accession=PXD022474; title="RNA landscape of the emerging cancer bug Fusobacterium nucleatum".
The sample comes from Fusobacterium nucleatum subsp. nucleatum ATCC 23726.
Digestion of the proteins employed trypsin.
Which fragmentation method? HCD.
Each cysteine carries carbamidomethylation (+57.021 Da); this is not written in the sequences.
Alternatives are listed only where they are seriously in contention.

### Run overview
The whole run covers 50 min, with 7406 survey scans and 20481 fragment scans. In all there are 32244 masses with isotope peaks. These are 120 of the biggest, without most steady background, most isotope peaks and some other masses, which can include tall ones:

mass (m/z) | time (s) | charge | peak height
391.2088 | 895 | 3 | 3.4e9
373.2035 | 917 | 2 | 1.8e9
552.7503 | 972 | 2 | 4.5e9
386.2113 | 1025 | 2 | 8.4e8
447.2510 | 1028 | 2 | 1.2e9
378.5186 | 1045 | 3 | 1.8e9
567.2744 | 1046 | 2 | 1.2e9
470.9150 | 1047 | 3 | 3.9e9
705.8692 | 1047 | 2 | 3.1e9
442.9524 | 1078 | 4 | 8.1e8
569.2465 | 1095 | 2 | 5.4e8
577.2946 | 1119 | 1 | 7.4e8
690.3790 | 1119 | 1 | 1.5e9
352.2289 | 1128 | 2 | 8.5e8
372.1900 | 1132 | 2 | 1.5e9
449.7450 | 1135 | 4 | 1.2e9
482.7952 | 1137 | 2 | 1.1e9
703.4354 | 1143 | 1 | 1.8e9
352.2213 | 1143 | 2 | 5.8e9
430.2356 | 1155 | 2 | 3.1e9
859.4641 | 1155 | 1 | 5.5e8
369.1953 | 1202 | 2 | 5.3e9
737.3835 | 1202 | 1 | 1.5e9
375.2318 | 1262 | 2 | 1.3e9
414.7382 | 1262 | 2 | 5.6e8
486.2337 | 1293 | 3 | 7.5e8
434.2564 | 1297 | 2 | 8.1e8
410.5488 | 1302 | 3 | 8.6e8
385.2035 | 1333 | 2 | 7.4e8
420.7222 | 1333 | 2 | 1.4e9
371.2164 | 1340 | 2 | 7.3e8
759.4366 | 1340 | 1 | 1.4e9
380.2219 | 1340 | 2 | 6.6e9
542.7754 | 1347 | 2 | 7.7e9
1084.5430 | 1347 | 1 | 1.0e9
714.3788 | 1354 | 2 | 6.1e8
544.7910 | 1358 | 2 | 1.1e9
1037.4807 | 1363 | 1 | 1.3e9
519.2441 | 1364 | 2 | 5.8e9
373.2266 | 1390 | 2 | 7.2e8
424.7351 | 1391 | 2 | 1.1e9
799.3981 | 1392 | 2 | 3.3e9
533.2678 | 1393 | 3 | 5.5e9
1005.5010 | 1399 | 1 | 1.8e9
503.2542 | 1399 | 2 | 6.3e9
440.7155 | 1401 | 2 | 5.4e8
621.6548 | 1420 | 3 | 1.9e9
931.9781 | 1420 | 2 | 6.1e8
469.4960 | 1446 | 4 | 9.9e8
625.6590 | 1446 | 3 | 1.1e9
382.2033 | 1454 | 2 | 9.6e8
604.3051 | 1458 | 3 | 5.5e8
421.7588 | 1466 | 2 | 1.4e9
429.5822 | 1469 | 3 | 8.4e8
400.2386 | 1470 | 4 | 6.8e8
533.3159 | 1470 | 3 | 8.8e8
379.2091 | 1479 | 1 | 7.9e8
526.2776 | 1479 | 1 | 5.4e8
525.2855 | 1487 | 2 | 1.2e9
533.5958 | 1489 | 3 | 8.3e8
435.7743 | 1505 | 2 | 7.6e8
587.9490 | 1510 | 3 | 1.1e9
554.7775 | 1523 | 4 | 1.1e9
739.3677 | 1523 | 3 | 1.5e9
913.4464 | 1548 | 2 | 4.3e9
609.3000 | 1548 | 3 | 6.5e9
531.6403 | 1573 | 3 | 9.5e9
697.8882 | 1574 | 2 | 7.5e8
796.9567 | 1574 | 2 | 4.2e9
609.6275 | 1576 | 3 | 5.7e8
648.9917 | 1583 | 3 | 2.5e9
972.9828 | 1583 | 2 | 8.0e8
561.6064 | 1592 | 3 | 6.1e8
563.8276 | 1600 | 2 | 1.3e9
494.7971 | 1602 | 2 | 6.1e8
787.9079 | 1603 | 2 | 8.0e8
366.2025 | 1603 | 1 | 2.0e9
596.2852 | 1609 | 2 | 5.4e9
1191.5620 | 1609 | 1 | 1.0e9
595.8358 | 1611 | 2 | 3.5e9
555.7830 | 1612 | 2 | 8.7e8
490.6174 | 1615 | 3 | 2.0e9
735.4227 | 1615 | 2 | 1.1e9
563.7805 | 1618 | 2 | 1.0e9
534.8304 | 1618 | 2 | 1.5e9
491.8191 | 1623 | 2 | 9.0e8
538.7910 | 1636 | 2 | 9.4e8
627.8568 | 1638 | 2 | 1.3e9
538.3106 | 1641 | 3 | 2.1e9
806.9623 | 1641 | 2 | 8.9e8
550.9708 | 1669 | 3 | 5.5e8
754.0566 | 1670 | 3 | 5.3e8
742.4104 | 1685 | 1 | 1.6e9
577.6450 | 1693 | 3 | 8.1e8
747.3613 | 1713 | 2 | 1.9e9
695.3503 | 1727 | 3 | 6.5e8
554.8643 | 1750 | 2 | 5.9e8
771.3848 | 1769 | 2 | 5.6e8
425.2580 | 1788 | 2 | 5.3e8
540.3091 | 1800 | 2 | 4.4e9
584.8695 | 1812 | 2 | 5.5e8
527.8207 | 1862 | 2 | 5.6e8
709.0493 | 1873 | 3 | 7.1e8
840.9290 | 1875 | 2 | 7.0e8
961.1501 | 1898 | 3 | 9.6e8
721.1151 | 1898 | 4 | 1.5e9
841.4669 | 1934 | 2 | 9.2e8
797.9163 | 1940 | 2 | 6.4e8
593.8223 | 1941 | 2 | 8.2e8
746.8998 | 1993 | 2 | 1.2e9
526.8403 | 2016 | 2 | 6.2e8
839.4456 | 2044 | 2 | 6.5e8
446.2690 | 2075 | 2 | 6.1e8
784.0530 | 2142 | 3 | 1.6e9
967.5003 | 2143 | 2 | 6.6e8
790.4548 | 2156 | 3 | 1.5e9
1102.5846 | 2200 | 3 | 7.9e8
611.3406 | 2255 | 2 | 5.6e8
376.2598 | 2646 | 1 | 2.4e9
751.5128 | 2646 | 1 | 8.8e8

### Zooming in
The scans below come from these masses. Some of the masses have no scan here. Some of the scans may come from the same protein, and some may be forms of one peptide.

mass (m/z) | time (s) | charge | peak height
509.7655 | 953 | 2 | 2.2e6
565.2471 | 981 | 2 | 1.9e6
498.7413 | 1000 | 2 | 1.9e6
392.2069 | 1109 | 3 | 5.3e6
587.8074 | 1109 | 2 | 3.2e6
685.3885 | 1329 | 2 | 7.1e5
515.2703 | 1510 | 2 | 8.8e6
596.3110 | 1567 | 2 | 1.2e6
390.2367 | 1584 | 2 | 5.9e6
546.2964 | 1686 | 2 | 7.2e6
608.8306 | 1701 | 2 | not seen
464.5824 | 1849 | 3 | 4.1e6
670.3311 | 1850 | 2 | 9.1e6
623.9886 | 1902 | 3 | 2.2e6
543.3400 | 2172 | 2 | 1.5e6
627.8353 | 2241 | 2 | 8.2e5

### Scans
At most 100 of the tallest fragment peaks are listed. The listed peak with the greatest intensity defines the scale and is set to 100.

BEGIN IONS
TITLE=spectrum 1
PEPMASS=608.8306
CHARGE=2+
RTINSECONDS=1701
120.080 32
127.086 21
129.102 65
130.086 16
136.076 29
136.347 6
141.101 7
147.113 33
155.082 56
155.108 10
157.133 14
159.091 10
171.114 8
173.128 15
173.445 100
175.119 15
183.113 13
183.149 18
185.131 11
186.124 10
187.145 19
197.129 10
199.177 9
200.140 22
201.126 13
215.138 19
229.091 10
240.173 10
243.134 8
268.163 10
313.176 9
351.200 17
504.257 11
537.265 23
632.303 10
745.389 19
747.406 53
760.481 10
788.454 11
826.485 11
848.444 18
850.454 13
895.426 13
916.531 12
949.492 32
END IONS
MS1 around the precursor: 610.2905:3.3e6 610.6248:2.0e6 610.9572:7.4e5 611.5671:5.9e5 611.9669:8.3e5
Top hit: GPITTPIGEGFK, highly likely, 90%
Annotated peaks:
120.080: Imm-F
127.086: a2
129.102: y1-H2O
130.086: y1-NH3
147.113: y1
155.082: b2
240.173: a3
268.163: b3
351.200: y3
537.265: y5
747.406: y7
848.444: y8
949.492: y9

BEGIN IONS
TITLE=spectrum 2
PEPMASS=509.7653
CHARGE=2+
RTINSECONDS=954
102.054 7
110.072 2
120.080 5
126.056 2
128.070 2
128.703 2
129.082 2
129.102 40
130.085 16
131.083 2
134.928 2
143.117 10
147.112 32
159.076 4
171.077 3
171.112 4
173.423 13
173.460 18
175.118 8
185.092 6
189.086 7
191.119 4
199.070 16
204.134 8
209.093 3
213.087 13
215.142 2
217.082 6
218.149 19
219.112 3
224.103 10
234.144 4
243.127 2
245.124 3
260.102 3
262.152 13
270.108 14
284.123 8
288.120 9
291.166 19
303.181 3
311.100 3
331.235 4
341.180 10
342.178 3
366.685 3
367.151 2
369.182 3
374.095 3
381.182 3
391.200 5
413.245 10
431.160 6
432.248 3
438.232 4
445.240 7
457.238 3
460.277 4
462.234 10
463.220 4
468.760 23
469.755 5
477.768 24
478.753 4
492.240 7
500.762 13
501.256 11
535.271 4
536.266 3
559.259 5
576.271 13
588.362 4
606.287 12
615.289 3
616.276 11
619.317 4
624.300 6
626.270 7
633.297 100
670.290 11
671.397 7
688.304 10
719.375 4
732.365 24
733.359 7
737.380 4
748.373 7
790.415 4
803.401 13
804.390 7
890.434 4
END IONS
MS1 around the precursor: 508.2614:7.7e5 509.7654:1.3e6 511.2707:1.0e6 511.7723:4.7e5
Top hit: KDWEEAIK, less likely, 35% / anything else, more likely than not, 65%
Annotated peaks:
102.054: Imm-E
129.102: y1-H2O
130.085: y1-NH3
147.112: y1
331.235: y3
460.277: y4
500.762: precursor-H2O²⁺
501.256: precursor-NH3²⁺
559.259: b4
670.290: b5-H2O
688.304: b5
890.434: y7

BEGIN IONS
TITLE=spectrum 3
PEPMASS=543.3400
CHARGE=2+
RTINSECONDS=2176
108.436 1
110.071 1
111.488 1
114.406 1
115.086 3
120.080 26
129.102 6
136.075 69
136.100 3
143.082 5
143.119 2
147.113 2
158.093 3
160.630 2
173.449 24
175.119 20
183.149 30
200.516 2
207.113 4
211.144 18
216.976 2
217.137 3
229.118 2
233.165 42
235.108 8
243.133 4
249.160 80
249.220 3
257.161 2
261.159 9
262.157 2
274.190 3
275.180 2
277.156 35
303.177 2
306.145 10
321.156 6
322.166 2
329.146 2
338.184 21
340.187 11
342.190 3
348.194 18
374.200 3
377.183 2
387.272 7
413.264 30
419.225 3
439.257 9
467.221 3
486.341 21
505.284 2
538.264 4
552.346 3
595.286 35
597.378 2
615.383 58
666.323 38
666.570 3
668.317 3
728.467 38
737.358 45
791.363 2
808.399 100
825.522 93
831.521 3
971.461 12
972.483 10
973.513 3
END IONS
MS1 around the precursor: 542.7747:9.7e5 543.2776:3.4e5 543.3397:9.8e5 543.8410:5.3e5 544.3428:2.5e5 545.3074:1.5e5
Top hit: IFPLEVIVR, almost certain, 99%
Annotated peaks:
120.080: Imm-F
158.093: y1-NH3
175.119: y1
233.165: a2
257.161: y2-NH3
261.159: b2
274.190: y2
340.187: internal PLE
387.272: y3
413.264: y7²⁺
439.257: internal PLEV
486.341: y4
597.378: y5-H2O
615.383: y5
728.467: y6
825.522: y7
Looks chimeric with: LYAAAGAEYR (2+), giving b2 277.156, y2 338.184, b3 348.194, y4 538.264, y5 595.286, y6 666.323, y7 737.358, y8 808.399, y9 971.461

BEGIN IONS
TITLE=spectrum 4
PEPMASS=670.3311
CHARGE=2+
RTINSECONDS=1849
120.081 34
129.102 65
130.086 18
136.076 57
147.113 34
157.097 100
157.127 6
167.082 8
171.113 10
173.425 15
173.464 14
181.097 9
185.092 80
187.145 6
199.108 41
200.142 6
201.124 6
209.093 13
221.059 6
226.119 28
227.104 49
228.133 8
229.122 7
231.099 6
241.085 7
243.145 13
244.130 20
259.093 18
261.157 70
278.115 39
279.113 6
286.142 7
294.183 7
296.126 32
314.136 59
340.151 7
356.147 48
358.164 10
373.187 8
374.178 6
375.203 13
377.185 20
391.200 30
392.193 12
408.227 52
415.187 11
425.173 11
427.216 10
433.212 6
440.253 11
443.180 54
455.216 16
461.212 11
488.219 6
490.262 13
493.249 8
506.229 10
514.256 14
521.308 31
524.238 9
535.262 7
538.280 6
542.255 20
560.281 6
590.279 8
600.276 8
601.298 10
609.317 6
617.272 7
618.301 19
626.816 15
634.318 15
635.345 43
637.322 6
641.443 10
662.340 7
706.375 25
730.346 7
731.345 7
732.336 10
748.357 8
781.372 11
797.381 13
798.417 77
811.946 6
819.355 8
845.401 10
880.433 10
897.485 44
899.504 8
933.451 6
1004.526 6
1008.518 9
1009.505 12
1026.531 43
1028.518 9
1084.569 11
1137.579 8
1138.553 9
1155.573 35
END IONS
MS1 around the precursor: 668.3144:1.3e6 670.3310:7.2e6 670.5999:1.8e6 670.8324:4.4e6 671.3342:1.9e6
Top hit: SPEEVYNLFNK, almost certain, 99%
Annotated peaks:
120.081: Imm-F
129.102: y1-H2O
130.086: y1-NH3
136.076: Imm-Y
147.113: y1
157.097: a2
167.082: b2-H2O
185.092: b2
199.108: internal PE-CO
200.142: internal NL-CO
209.093: internal PE-H2O
227.104: internal PE
228.133: internal NL
231.099: internal EE-CO
241.085: internal EE-H2O
243.145: y2-H2O
244.130: y2-NH3
259.093: internal EE
261.157: y2
278.115: internal YN
286.142: a3
296.126: b3-H2O
314.136: b3
340.151: internal EEV-H2O
356.147: internal PEE
358.164: internal EEV
375.203: internal NLF
377.185: internal VYN
391.200: y3-NH3
408.227: y3
415.187: a4
425.173: b4-H2O
443.180: b4
455.216: internal PEEV
506.229: internal EVYN
514.256: a5
521.308: y4
524.238: b5-H2O
542.255: b5
618.301: y10-NH3²⁺
626.816: y10²⁺
798.417: y6
819.355: b7
897.485: y7
1008.518: y8-H2O
1009.505: y8-NH3
1026.531: y8
1138.553: y9-NH3
1155.573: y9

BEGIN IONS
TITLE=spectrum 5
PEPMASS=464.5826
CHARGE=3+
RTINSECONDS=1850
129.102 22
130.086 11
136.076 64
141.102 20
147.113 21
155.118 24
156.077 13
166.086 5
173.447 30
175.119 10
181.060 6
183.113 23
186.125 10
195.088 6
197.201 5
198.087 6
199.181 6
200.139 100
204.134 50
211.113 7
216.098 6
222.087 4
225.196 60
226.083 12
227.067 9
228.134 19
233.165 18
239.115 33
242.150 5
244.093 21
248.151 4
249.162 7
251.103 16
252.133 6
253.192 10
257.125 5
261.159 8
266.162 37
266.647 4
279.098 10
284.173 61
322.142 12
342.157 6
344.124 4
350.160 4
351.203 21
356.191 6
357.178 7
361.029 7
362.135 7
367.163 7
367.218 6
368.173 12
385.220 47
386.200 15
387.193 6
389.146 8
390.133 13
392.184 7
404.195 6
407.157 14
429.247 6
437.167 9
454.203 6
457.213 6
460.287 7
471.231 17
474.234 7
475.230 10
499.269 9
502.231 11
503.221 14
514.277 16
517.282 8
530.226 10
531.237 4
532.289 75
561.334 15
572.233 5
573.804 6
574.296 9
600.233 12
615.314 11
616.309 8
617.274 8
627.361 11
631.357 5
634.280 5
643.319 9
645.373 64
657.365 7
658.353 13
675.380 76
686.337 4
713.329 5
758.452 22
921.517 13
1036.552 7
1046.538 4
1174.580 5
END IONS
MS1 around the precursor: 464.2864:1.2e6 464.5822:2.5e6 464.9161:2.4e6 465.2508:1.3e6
Top hit: NIQDYLLFTHK, almost certain, 99%
Annotated peaks:
129.102: y1-H2O
130.086: y1-NH3
136.076: Imm-Y
147.113: y1
200.139: a2
228.134: b2
266.162: y2-H2O
266.647: y4²⁺
284.173: y2
356.191: b3
357.178: internal IQD
385.220: y3
392.184: internal DYL
407.157: internal QDY
499.269: internal LFTH
514.277: y4-H2O
532.289: y4
573.804: y9-H2O²⁺
574.296: y9-NH3²⁺
627.361: y5-H2O
634.280: b5
645.373: y5
758.452: y6
921.517: y7
1036.552: y8

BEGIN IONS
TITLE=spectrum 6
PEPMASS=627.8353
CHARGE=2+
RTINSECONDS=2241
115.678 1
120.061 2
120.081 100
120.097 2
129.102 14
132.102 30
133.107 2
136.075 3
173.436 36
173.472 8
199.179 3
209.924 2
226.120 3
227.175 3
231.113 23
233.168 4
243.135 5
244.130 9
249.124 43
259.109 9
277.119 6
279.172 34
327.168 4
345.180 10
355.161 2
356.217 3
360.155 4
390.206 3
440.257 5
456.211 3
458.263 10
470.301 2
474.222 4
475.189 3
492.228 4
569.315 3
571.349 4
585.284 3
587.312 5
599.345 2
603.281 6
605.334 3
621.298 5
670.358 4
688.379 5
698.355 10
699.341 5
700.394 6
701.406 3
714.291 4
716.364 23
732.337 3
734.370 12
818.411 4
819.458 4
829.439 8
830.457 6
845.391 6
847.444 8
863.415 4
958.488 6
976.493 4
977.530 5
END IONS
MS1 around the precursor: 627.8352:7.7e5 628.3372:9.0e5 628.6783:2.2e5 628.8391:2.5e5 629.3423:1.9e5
Top hit: EFTDKIIEFL, almost certain, 99%
Annotated peaks:
120.081: Imm-F
132.102: y1
133.107: y1 13C
199.179: internal II-CO
227.175: internal II
243.135: internal IE
244.130: internal DK
249.124: a2
259.109: b2-H2O
277.119: b2
279.172: y2
356.217: internal IIE
360.155: b3-H2O
390.206: y3-H2O
458.263: internal TDKI
475.189: b4-H2O
603.281: b5-H2O
621.298: b5
716.364: b6-H2O
734.370: b6
819.458: a7
829.439: b7-H2O
847.444: b7
958.488: b8-H2O
976.493: b8

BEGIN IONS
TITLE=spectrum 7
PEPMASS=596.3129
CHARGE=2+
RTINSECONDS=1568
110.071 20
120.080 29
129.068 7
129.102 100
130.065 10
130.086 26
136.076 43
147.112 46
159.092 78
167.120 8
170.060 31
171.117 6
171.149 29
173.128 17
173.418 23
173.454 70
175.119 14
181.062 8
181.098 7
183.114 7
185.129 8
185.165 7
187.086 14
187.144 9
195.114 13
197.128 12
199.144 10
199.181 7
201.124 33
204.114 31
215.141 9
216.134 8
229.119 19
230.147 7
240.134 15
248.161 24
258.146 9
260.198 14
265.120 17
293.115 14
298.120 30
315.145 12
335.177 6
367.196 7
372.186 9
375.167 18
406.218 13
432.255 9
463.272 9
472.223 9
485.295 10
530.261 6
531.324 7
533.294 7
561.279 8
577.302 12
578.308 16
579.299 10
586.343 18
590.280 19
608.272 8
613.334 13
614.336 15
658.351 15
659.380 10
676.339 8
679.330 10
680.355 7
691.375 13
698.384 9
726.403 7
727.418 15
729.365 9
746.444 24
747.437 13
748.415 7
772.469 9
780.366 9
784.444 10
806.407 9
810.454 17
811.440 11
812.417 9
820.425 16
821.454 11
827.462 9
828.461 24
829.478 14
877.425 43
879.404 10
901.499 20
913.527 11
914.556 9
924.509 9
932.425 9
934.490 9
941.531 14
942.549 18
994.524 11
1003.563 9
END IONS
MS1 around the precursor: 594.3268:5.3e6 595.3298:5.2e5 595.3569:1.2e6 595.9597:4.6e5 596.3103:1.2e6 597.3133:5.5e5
Top hit: KENPYNWLK, highly likely, 85% / anything else, less likely, 15%
Annotated peaks:
129.102: y1-H2O
130.086: y1-NH3
136.076: Imm-Y
147.112: y1
159.092: Imm-W
230.147: a2
240.134: b2-H2O
258.146: b2
260.198: y2
372.186: b3
820.425: y6
932.425: b7
934.490: y7

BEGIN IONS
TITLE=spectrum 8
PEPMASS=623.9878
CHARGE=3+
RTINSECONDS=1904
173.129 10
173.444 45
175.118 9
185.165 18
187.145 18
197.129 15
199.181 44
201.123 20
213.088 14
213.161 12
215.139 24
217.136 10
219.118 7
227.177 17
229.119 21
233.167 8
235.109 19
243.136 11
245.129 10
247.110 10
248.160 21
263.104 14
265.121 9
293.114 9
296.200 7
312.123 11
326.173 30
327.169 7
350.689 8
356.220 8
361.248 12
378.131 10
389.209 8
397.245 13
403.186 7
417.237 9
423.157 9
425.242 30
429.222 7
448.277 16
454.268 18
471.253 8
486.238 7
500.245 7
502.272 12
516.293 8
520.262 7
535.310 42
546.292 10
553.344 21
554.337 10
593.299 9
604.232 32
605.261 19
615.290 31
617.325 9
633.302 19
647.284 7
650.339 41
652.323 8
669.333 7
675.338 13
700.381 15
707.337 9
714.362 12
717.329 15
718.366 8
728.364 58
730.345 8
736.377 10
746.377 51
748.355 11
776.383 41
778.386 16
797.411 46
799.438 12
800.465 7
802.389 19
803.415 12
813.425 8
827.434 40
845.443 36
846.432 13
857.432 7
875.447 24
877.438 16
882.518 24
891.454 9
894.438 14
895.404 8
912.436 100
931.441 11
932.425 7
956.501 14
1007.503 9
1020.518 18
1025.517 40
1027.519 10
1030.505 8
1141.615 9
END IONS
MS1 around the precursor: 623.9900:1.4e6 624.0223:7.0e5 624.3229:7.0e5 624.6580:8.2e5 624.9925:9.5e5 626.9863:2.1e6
Top hit: EYKPDIVIDFDSSLTK, almost certain, 99%
Annotated peaks:
248.160: y2
265.121: a2
293.114: b2
326.173: internal PDI
361.248: y3
378.131: internal DFD
403.186: internal DSSL
425.242: internal PDIV
448.277: y4
454.268: internal KPDI
471.253: b8-NH3²⁺
500.245: b4-H2O
535.310: y5
633.302: y6-NH3
650.339: y6
728.364: b6-H2O
746.377: b6
797.411: y7
827.434: b7-H2O
845.443: b7
895.404: y8-NH3
912.436: y8
1007.503: y9-H2O
1025.517: y9

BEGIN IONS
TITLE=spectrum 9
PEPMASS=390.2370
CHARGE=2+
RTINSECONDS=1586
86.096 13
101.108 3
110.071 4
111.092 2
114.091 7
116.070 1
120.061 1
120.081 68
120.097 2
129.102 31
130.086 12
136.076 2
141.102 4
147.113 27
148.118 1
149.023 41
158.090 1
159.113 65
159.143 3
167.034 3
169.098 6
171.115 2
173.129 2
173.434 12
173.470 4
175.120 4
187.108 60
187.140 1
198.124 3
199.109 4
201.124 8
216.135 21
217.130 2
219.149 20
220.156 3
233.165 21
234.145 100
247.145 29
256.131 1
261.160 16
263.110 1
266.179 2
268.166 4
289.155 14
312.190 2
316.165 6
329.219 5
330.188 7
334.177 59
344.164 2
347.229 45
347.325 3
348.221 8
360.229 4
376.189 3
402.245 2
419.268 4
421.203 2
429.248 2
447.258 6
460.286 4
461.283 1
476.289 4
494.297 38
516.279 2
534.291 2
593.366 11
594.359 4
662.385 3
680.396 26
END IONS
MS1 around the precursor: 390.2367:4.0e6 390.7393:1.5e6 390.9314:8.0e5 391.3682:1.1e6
Top hit: VSVFLSK, almost certain, 99%
Annotated peaks:
86.096: Imm-L/I
101.108: Imm-K
120.081: Imm-F
129.102: y1-H2O
130.086: y1-NH3
147.113: y1
148.118: y1 13C
159.113: a2
169.098: b2-H2O
173.129: internal LS-CO
187.108: b2
201.124: internal LS
216.135: y2-H2O
219.149: internal VF-CO
233.165: internal FL-CO
234.145: y2
247.145: internal VF
261.160: internal FL
268.166: b3-H2O
316.165: internal SVF-H2O
329.219: y3-H2O
334.177: internal SVF
347.229: y3
360.229: internal VFL
447.258: internal SVFL
476.289: y4-H2O
494.297: y4
593.366: y5
662.385: y6-H2O
680.396: y6

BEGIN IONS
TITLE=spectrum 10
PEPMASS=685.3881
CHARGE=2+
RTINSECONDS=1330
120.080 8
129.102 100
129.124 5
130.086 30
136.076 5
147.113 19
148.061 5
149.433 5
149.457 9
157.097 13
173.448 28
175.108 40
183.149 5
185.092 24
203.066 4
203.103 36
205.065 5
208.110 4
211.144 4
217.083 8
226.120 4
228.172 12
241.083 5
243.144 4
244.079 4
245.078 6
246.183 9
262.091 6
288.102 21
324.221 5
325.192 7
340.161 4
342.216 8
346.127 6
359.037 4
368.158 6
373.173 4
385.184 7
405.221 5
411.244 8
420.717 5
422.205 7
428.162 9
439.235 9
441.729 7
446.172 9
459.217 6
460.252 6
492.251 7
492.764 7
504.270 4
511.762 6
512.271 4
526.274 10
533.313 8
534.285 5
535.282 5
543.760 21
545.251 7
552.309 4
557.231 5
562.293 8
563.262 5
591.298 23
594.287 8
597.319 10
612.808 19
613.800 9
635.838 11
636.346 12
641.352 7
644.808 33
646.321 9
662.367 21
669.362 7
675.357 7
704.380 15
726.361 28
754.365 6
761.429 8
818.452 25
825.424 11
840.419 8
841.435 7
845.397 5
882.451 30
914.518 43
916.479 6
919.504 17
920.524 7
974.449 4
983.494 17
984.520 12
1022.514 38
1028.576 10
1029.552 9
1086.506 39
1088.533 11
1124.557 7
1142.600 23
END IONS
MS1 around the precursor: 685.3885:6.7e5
Top hit: VKNNPIISEEVK, almost certain, 99%
Annotated peaks:
129.102: y1-H2O
130.086: y1-NH3
147.113: y1
211.144: b2-NH3
228.172: b2
246.183: y2
325.192: b3-NH3
342.216: b3
439.235: b4-NH3
504.270: y4
591.298: y5
704.380: y6
914.518: y8
1028.576: y9
1142.600: y10

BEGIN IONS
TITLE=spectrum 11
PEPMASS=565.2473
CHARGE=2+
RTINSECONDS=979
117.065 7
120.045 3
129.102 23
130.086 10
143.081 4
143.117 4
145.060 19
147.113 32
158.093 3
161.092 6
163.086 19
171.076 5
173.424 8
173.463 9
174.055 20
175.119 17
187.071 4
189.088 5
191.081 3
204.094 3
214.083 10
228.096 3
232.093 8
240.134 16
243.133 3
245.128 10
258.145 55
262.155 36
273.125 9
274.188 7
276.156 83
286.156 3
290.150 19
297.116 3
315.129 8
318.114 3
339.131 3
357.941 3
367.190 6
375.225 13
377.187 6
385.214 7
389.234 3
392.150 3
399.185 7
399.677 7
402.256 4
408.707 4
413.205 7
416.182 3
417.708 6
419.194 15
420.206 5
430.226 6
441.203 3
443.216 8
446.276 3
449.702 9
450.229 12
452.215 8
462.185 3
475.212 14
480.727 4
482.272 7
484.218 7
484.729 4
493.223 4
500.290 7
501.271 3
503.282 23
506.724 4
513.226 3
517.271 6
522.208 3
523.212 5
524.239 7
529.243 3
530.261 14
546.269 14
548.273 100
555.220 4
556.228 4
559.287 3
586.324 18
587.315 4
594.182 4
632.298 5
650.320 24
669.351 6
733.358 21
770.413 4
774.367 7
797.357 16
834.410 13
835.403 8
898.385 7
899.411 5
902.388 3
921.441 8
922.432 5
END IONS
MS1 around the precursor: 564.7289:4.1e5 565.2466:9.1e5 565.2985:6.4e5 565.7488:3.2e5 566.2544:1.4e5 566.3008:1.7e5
Top hit: SGSTM[Oxidation]M[Oxidation]GGLEK, almost certain, 99%
Annotated peaks:
117.065: a2
129.102: y1-H2O
130.086: y1-NH3
145.060: b2
147.113: y1
214.083: b3-H2O
232.093: b3
258.145: y2-H2O
276.156: y2
315.129: b4-H2O
389.234: y3
399.185: y7²⁺
417.708: y8-CH4SO²⁺
449.702: y8²⁺
484.218: y9-H2O²⁺
493.223: y9²⁺
503.282: y5
513.226: y10-NH3²⁺
586.324: y6-CH4SO
632.298: y6-H2O
650.320: y6
733.358: y7-CH4SO
797.357: y7
898.385: y8

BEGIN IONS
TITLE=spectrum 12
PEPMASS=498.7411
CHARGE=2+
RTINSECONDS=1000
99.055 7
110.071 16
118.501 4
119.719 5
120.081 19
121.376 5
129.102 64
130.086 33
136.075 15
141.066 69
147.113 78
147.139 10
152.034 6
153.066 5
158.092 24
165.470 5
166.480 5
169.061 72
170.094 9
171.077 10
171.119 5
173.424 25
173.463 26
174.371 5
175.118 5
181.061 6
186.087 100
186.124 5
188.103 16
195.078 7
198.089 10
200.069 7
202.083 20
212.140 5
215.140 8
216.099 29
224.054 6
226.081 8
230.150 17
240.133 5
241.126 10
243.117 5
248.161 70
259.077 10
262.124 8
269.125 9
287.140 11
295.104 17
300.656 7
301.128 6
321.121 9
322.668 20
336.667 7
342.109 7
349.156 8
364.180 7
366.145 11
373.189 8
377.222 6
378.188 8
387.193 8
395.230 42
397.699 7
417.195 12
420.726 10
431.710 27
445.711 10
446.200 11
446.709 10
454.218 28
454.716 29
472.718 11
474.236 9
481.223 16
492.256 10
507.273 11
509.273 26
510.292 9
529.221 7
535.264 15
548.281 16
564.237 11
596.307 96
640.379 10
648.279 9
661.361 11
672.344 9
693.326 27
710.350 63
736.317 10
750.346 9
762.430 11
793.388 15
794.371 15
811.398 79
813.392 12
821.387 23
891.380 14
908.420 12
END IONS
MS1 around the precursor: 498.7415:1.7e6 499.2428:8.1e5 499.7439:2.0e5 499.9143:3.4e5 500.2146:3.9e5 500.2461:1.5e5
Top hit: ANTNSNFTK, almost certain, 99%
Annotated peaks:
120.081: Imm-F
129.102: y1-H2O
130.086: y1-NH3
147.113: y1
158.092: a2
169.061: b2-NH3
186.087: b2
188.103: internal NT-CO
198.089: internal NT-H2O
202.083: internal NS
216.099: internal NT
230.150: y2-H2O
248.161: y2
269.125: b3-H2O
377.222: y3-H2O
395.230: y3
454.218: y8-H2O²⁺
454.716: y8-NH3²⁺
509.273: y4
596.307: y5
693.326: y6-NH3
710.350: y6
793.388: y7-H2O
794.371: y7-NH3
811.398: y7
908.420: y8-NH3

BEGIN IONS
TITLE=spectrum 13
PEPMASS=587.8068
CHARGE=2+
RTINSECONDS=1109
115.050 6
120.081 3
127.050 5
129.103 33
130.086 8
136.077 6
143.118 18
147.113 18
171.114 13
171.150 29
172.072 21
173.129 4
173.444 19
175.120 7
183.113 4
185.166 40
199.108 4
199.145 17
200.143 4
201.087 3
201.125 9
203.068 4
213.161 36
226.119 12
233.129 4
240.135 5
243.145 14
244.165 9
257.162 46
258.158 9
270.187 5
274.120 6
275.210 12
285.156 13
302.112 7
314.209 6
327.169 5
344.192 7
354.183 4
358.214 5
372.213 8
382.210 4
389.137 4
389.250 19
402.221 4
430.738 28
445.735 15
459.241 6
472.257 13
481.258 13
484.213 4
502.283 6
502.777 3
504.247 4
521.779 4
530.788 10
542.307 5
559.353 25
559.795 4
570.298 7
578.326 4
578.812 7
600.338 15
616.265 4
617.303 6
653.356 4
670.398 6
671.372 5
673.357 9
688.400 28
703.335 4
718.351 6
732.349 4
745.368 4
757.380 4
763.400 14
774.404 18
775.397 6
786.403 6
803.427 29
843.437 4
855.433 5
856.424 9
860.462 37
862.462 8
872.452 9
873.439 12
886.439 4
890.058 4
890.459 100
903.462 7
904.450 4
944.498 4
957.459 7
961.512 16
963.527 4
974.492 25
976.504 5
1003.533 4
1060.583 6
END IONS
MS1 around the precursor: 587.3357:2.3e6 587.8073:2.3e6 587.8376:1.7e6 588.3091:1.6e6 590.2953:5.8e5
Top hit: GGGLSDEGLNKK, almost certain, 99%
Annotated peaks:
115.050: b2
129.103: y1-H2O
130.086: y1-NH3
147.113: y1
172.072: b3
257.162: a4
275.210: y2
285.156: b4
354.183: b5-H2O
389.250: y3
402.221: y7²⁺
445.735: y8²⁺
502.283: y9²⁺
521.779: y10-H2O²⁺
530.788: y10²⁺
559.353: y5
578.812: precursor-H2O²⁺
616.265: b7
670.398: y6-H2O
671.372: y6-NH3
688.400: y6
786.403: y7-NH3
803.427: y7
872.452: y8-H2O
873.439: y8-NH3
890.459: y8
1003.533: y9
1060.583: y10

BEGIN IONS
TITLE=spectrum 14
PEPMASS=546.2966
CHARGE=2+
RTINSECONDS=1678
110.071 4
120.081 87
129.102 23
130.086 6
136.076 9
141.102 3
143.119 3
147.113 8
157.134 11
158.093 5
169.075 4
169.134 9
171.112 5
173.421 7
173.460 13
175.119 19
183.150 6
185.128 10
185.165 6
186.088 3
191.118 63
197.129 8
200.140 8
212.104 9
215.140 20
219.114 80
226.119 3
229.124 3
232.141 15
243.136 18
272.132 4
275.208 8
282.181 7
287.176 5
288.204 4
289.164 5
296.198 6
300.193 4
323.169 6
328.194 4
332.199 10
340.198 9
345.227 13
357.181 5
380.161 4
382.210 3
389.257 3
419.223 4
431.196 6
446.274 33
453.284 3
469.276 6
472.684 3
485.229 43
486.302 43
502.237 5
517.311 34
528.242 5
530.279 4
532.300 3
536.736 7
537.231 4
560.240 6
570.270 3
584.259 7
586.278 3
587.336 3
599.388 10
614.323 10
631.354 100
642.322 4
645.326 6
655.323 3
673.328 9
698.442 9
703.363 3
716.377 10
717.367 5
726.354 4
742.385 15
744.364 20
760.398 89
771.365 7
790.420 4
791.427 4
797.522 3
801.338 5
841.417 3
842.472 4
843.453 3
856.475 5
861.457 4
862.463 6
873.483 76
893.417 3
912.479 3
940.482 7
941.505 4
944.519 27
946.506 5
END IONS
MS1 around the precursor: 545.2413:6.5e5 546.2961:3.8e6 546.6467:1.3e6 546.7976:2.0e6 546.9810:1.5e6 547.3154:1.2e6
Top hit: FALENATLGR, almost certain, 99%
Annotated peaks:
120.081: Imm-F
143.119: internal LG-CO
157.134: internal AL-CO
158.093: y1-NH3
171.112: internal LG
175.119: y1
185.128: internal AL
186.088: internal NA
191.118: a2
197.129: internal TL-H2O
215.140: internal TL
219.114: b2
232.141: y2
243.136: internal LE
332.199: b3
345.227: y3
357.181: internal LEN
446.274: y4
517.311: y5
614.323: y6-NH3
631.354: y6
742.385: y7-H2O
760.398: y7
873.483: y8
944.519: y9

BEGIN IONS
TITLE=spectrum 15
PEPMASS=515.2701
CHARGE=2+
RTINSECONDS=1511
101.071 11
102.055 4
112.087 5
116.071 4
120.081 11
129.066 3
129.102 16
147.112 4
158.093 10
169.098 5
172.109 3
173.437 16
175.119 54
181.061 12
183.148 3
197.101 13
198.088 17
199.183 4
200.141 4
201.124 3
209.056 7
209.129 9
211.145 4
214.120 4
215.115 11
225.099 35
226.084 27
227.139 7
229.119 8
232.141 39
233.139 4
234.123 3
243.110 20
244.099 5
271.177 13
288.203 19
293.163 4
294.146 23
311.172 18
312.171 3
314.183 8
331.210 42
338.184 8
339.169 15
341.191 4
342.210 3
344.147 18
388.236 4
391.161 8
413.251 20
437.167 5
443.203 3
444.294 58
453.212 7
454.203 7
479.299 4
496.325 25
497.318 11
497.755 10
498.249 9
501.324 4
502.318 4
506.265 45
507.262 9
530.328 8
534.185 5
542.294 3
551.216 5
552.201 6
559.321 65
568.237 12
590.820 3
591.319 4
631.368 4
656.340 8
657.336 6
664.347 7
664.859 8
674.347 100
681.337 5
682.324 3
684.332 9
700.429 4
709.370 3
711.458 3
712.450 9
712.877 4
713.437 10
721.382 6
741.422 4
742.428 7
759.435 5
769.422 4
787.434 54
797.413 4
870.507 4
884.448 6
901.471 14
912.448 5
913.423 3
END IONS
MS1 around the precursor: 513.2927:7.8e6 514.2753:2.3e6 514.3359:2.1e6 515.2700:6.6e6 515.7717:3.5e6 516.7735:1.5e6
Top hit: QNIDDIVGR, almost certain, 99%
Annotated peaks:
101.071: a1
112.087: Imm-R-NH3
158.093: y1-NH3
175.119: y1
201.124: internal ID-CO
215.115: a2
225.099: b2-H2O
226.084: b2-NH3
229.119: internal ID
232.141: y2
243.110: b2
314.183: y3-NH3
331.210: y3
338.184: b3-H2O
339.169: b3-NH3
344.147: internal IDD
444.294: y4
453.212: b4-H2O
506.265: precursor-H2O²⁺
542.294: y5-NH3
559.321: y5
568.237: b5-H2O
656.340: y6-H2O
674.347: y6
769.422: y7-H2O
787.434: y7
884.448: y8-NH3
901.471: y8

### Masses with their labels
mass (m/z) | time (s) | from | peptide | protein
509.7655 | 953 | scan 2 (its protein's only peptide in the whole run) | KDWEEAIK (only a guess) | Uncharacterized protein (D5R9Y4), if the peptide is right (rests on one peptide)
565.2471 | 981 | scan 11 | SGSTM[Oxidation]M[Oxidation]GGLEK | Glycosyltransferase, group 1 family protein (D5RB39)
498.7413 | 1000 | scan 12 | ANTNSNFTK | Autotransporter beta-domain protein (D5REX7)
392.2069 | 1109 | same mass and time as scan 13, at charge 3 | GGGLSDEGLNKK | cobT
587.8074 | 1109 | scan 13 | GGGLSDEGLNKK | cobT
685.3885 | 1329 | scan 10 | VKNNPIISEEVK | Putative iron-sulfur cluster-binding protein (D5REL8)
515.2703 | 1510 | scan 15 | QNIDDIVGR | cobT
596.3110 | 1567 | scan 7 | KENPYNWLK | Glycosyltransferase, group 1 family protein (D5RB39)
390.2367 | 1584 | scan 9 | VSVFLSK | Autotransporter beta-domain protein (D5REX7)
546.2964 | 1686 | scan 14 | FALENATLGR | Putative iron-sulfur cluster-binding protein (D5REL8)
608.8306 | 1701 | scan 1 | GPITTPIGEGFK | icd
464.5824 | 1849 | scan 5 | NIQDYLLFTHK | cobT
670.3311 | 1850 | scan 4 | SPEEVYNLFNK | cobT
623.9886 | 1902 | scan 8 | EYKPDIVIDFDSSLTK | Glycosyltransferase, group 1 family protein (D5RB39)
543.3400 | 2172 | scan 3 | IFPLEVIVR | purC
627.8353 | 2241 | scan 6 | EFTDKIIEFL | icd

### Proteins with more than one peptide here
- Scans 1 and 6: 2 peptides of Putative isocitrate dehydrogenase, NAD-dependent (icd, D5RBR5). These scans cover residues 67-78 and 324-333 of its 333 residues.
- Scans 4, 5, 13 and 15: 4 peptides of Nicotinate-nucleotide--dimethylbenzimidazole phosphoribosyltransferase (cobT, D5REF1). These scans cover residues 197-217, 284-294 and 344-354 of its 354 residues.
- Scans 7, 8 and 11: 3 peptides of Glycosyltransferase, group 1 family protein (HMPREF0397_0424, D5RB39). These scans cover residues 8-18, 107-122 and 281-289 of its 381 residues.
- Scans 9 and 12: 2 peptides of Autotransporter beta-domain protein (HMPREF0397_1762, D5REX7). These scans cover residues 1249-1257 and 1379-1385 of its 1501 residues.
- Scans 10 and 14: 2 peptides of Putative iron-sulfur cluster-binding protein (HMPREF0397_1653, D5REL8). These scans cover residues 12-21 and 170-181 of its 719 residues.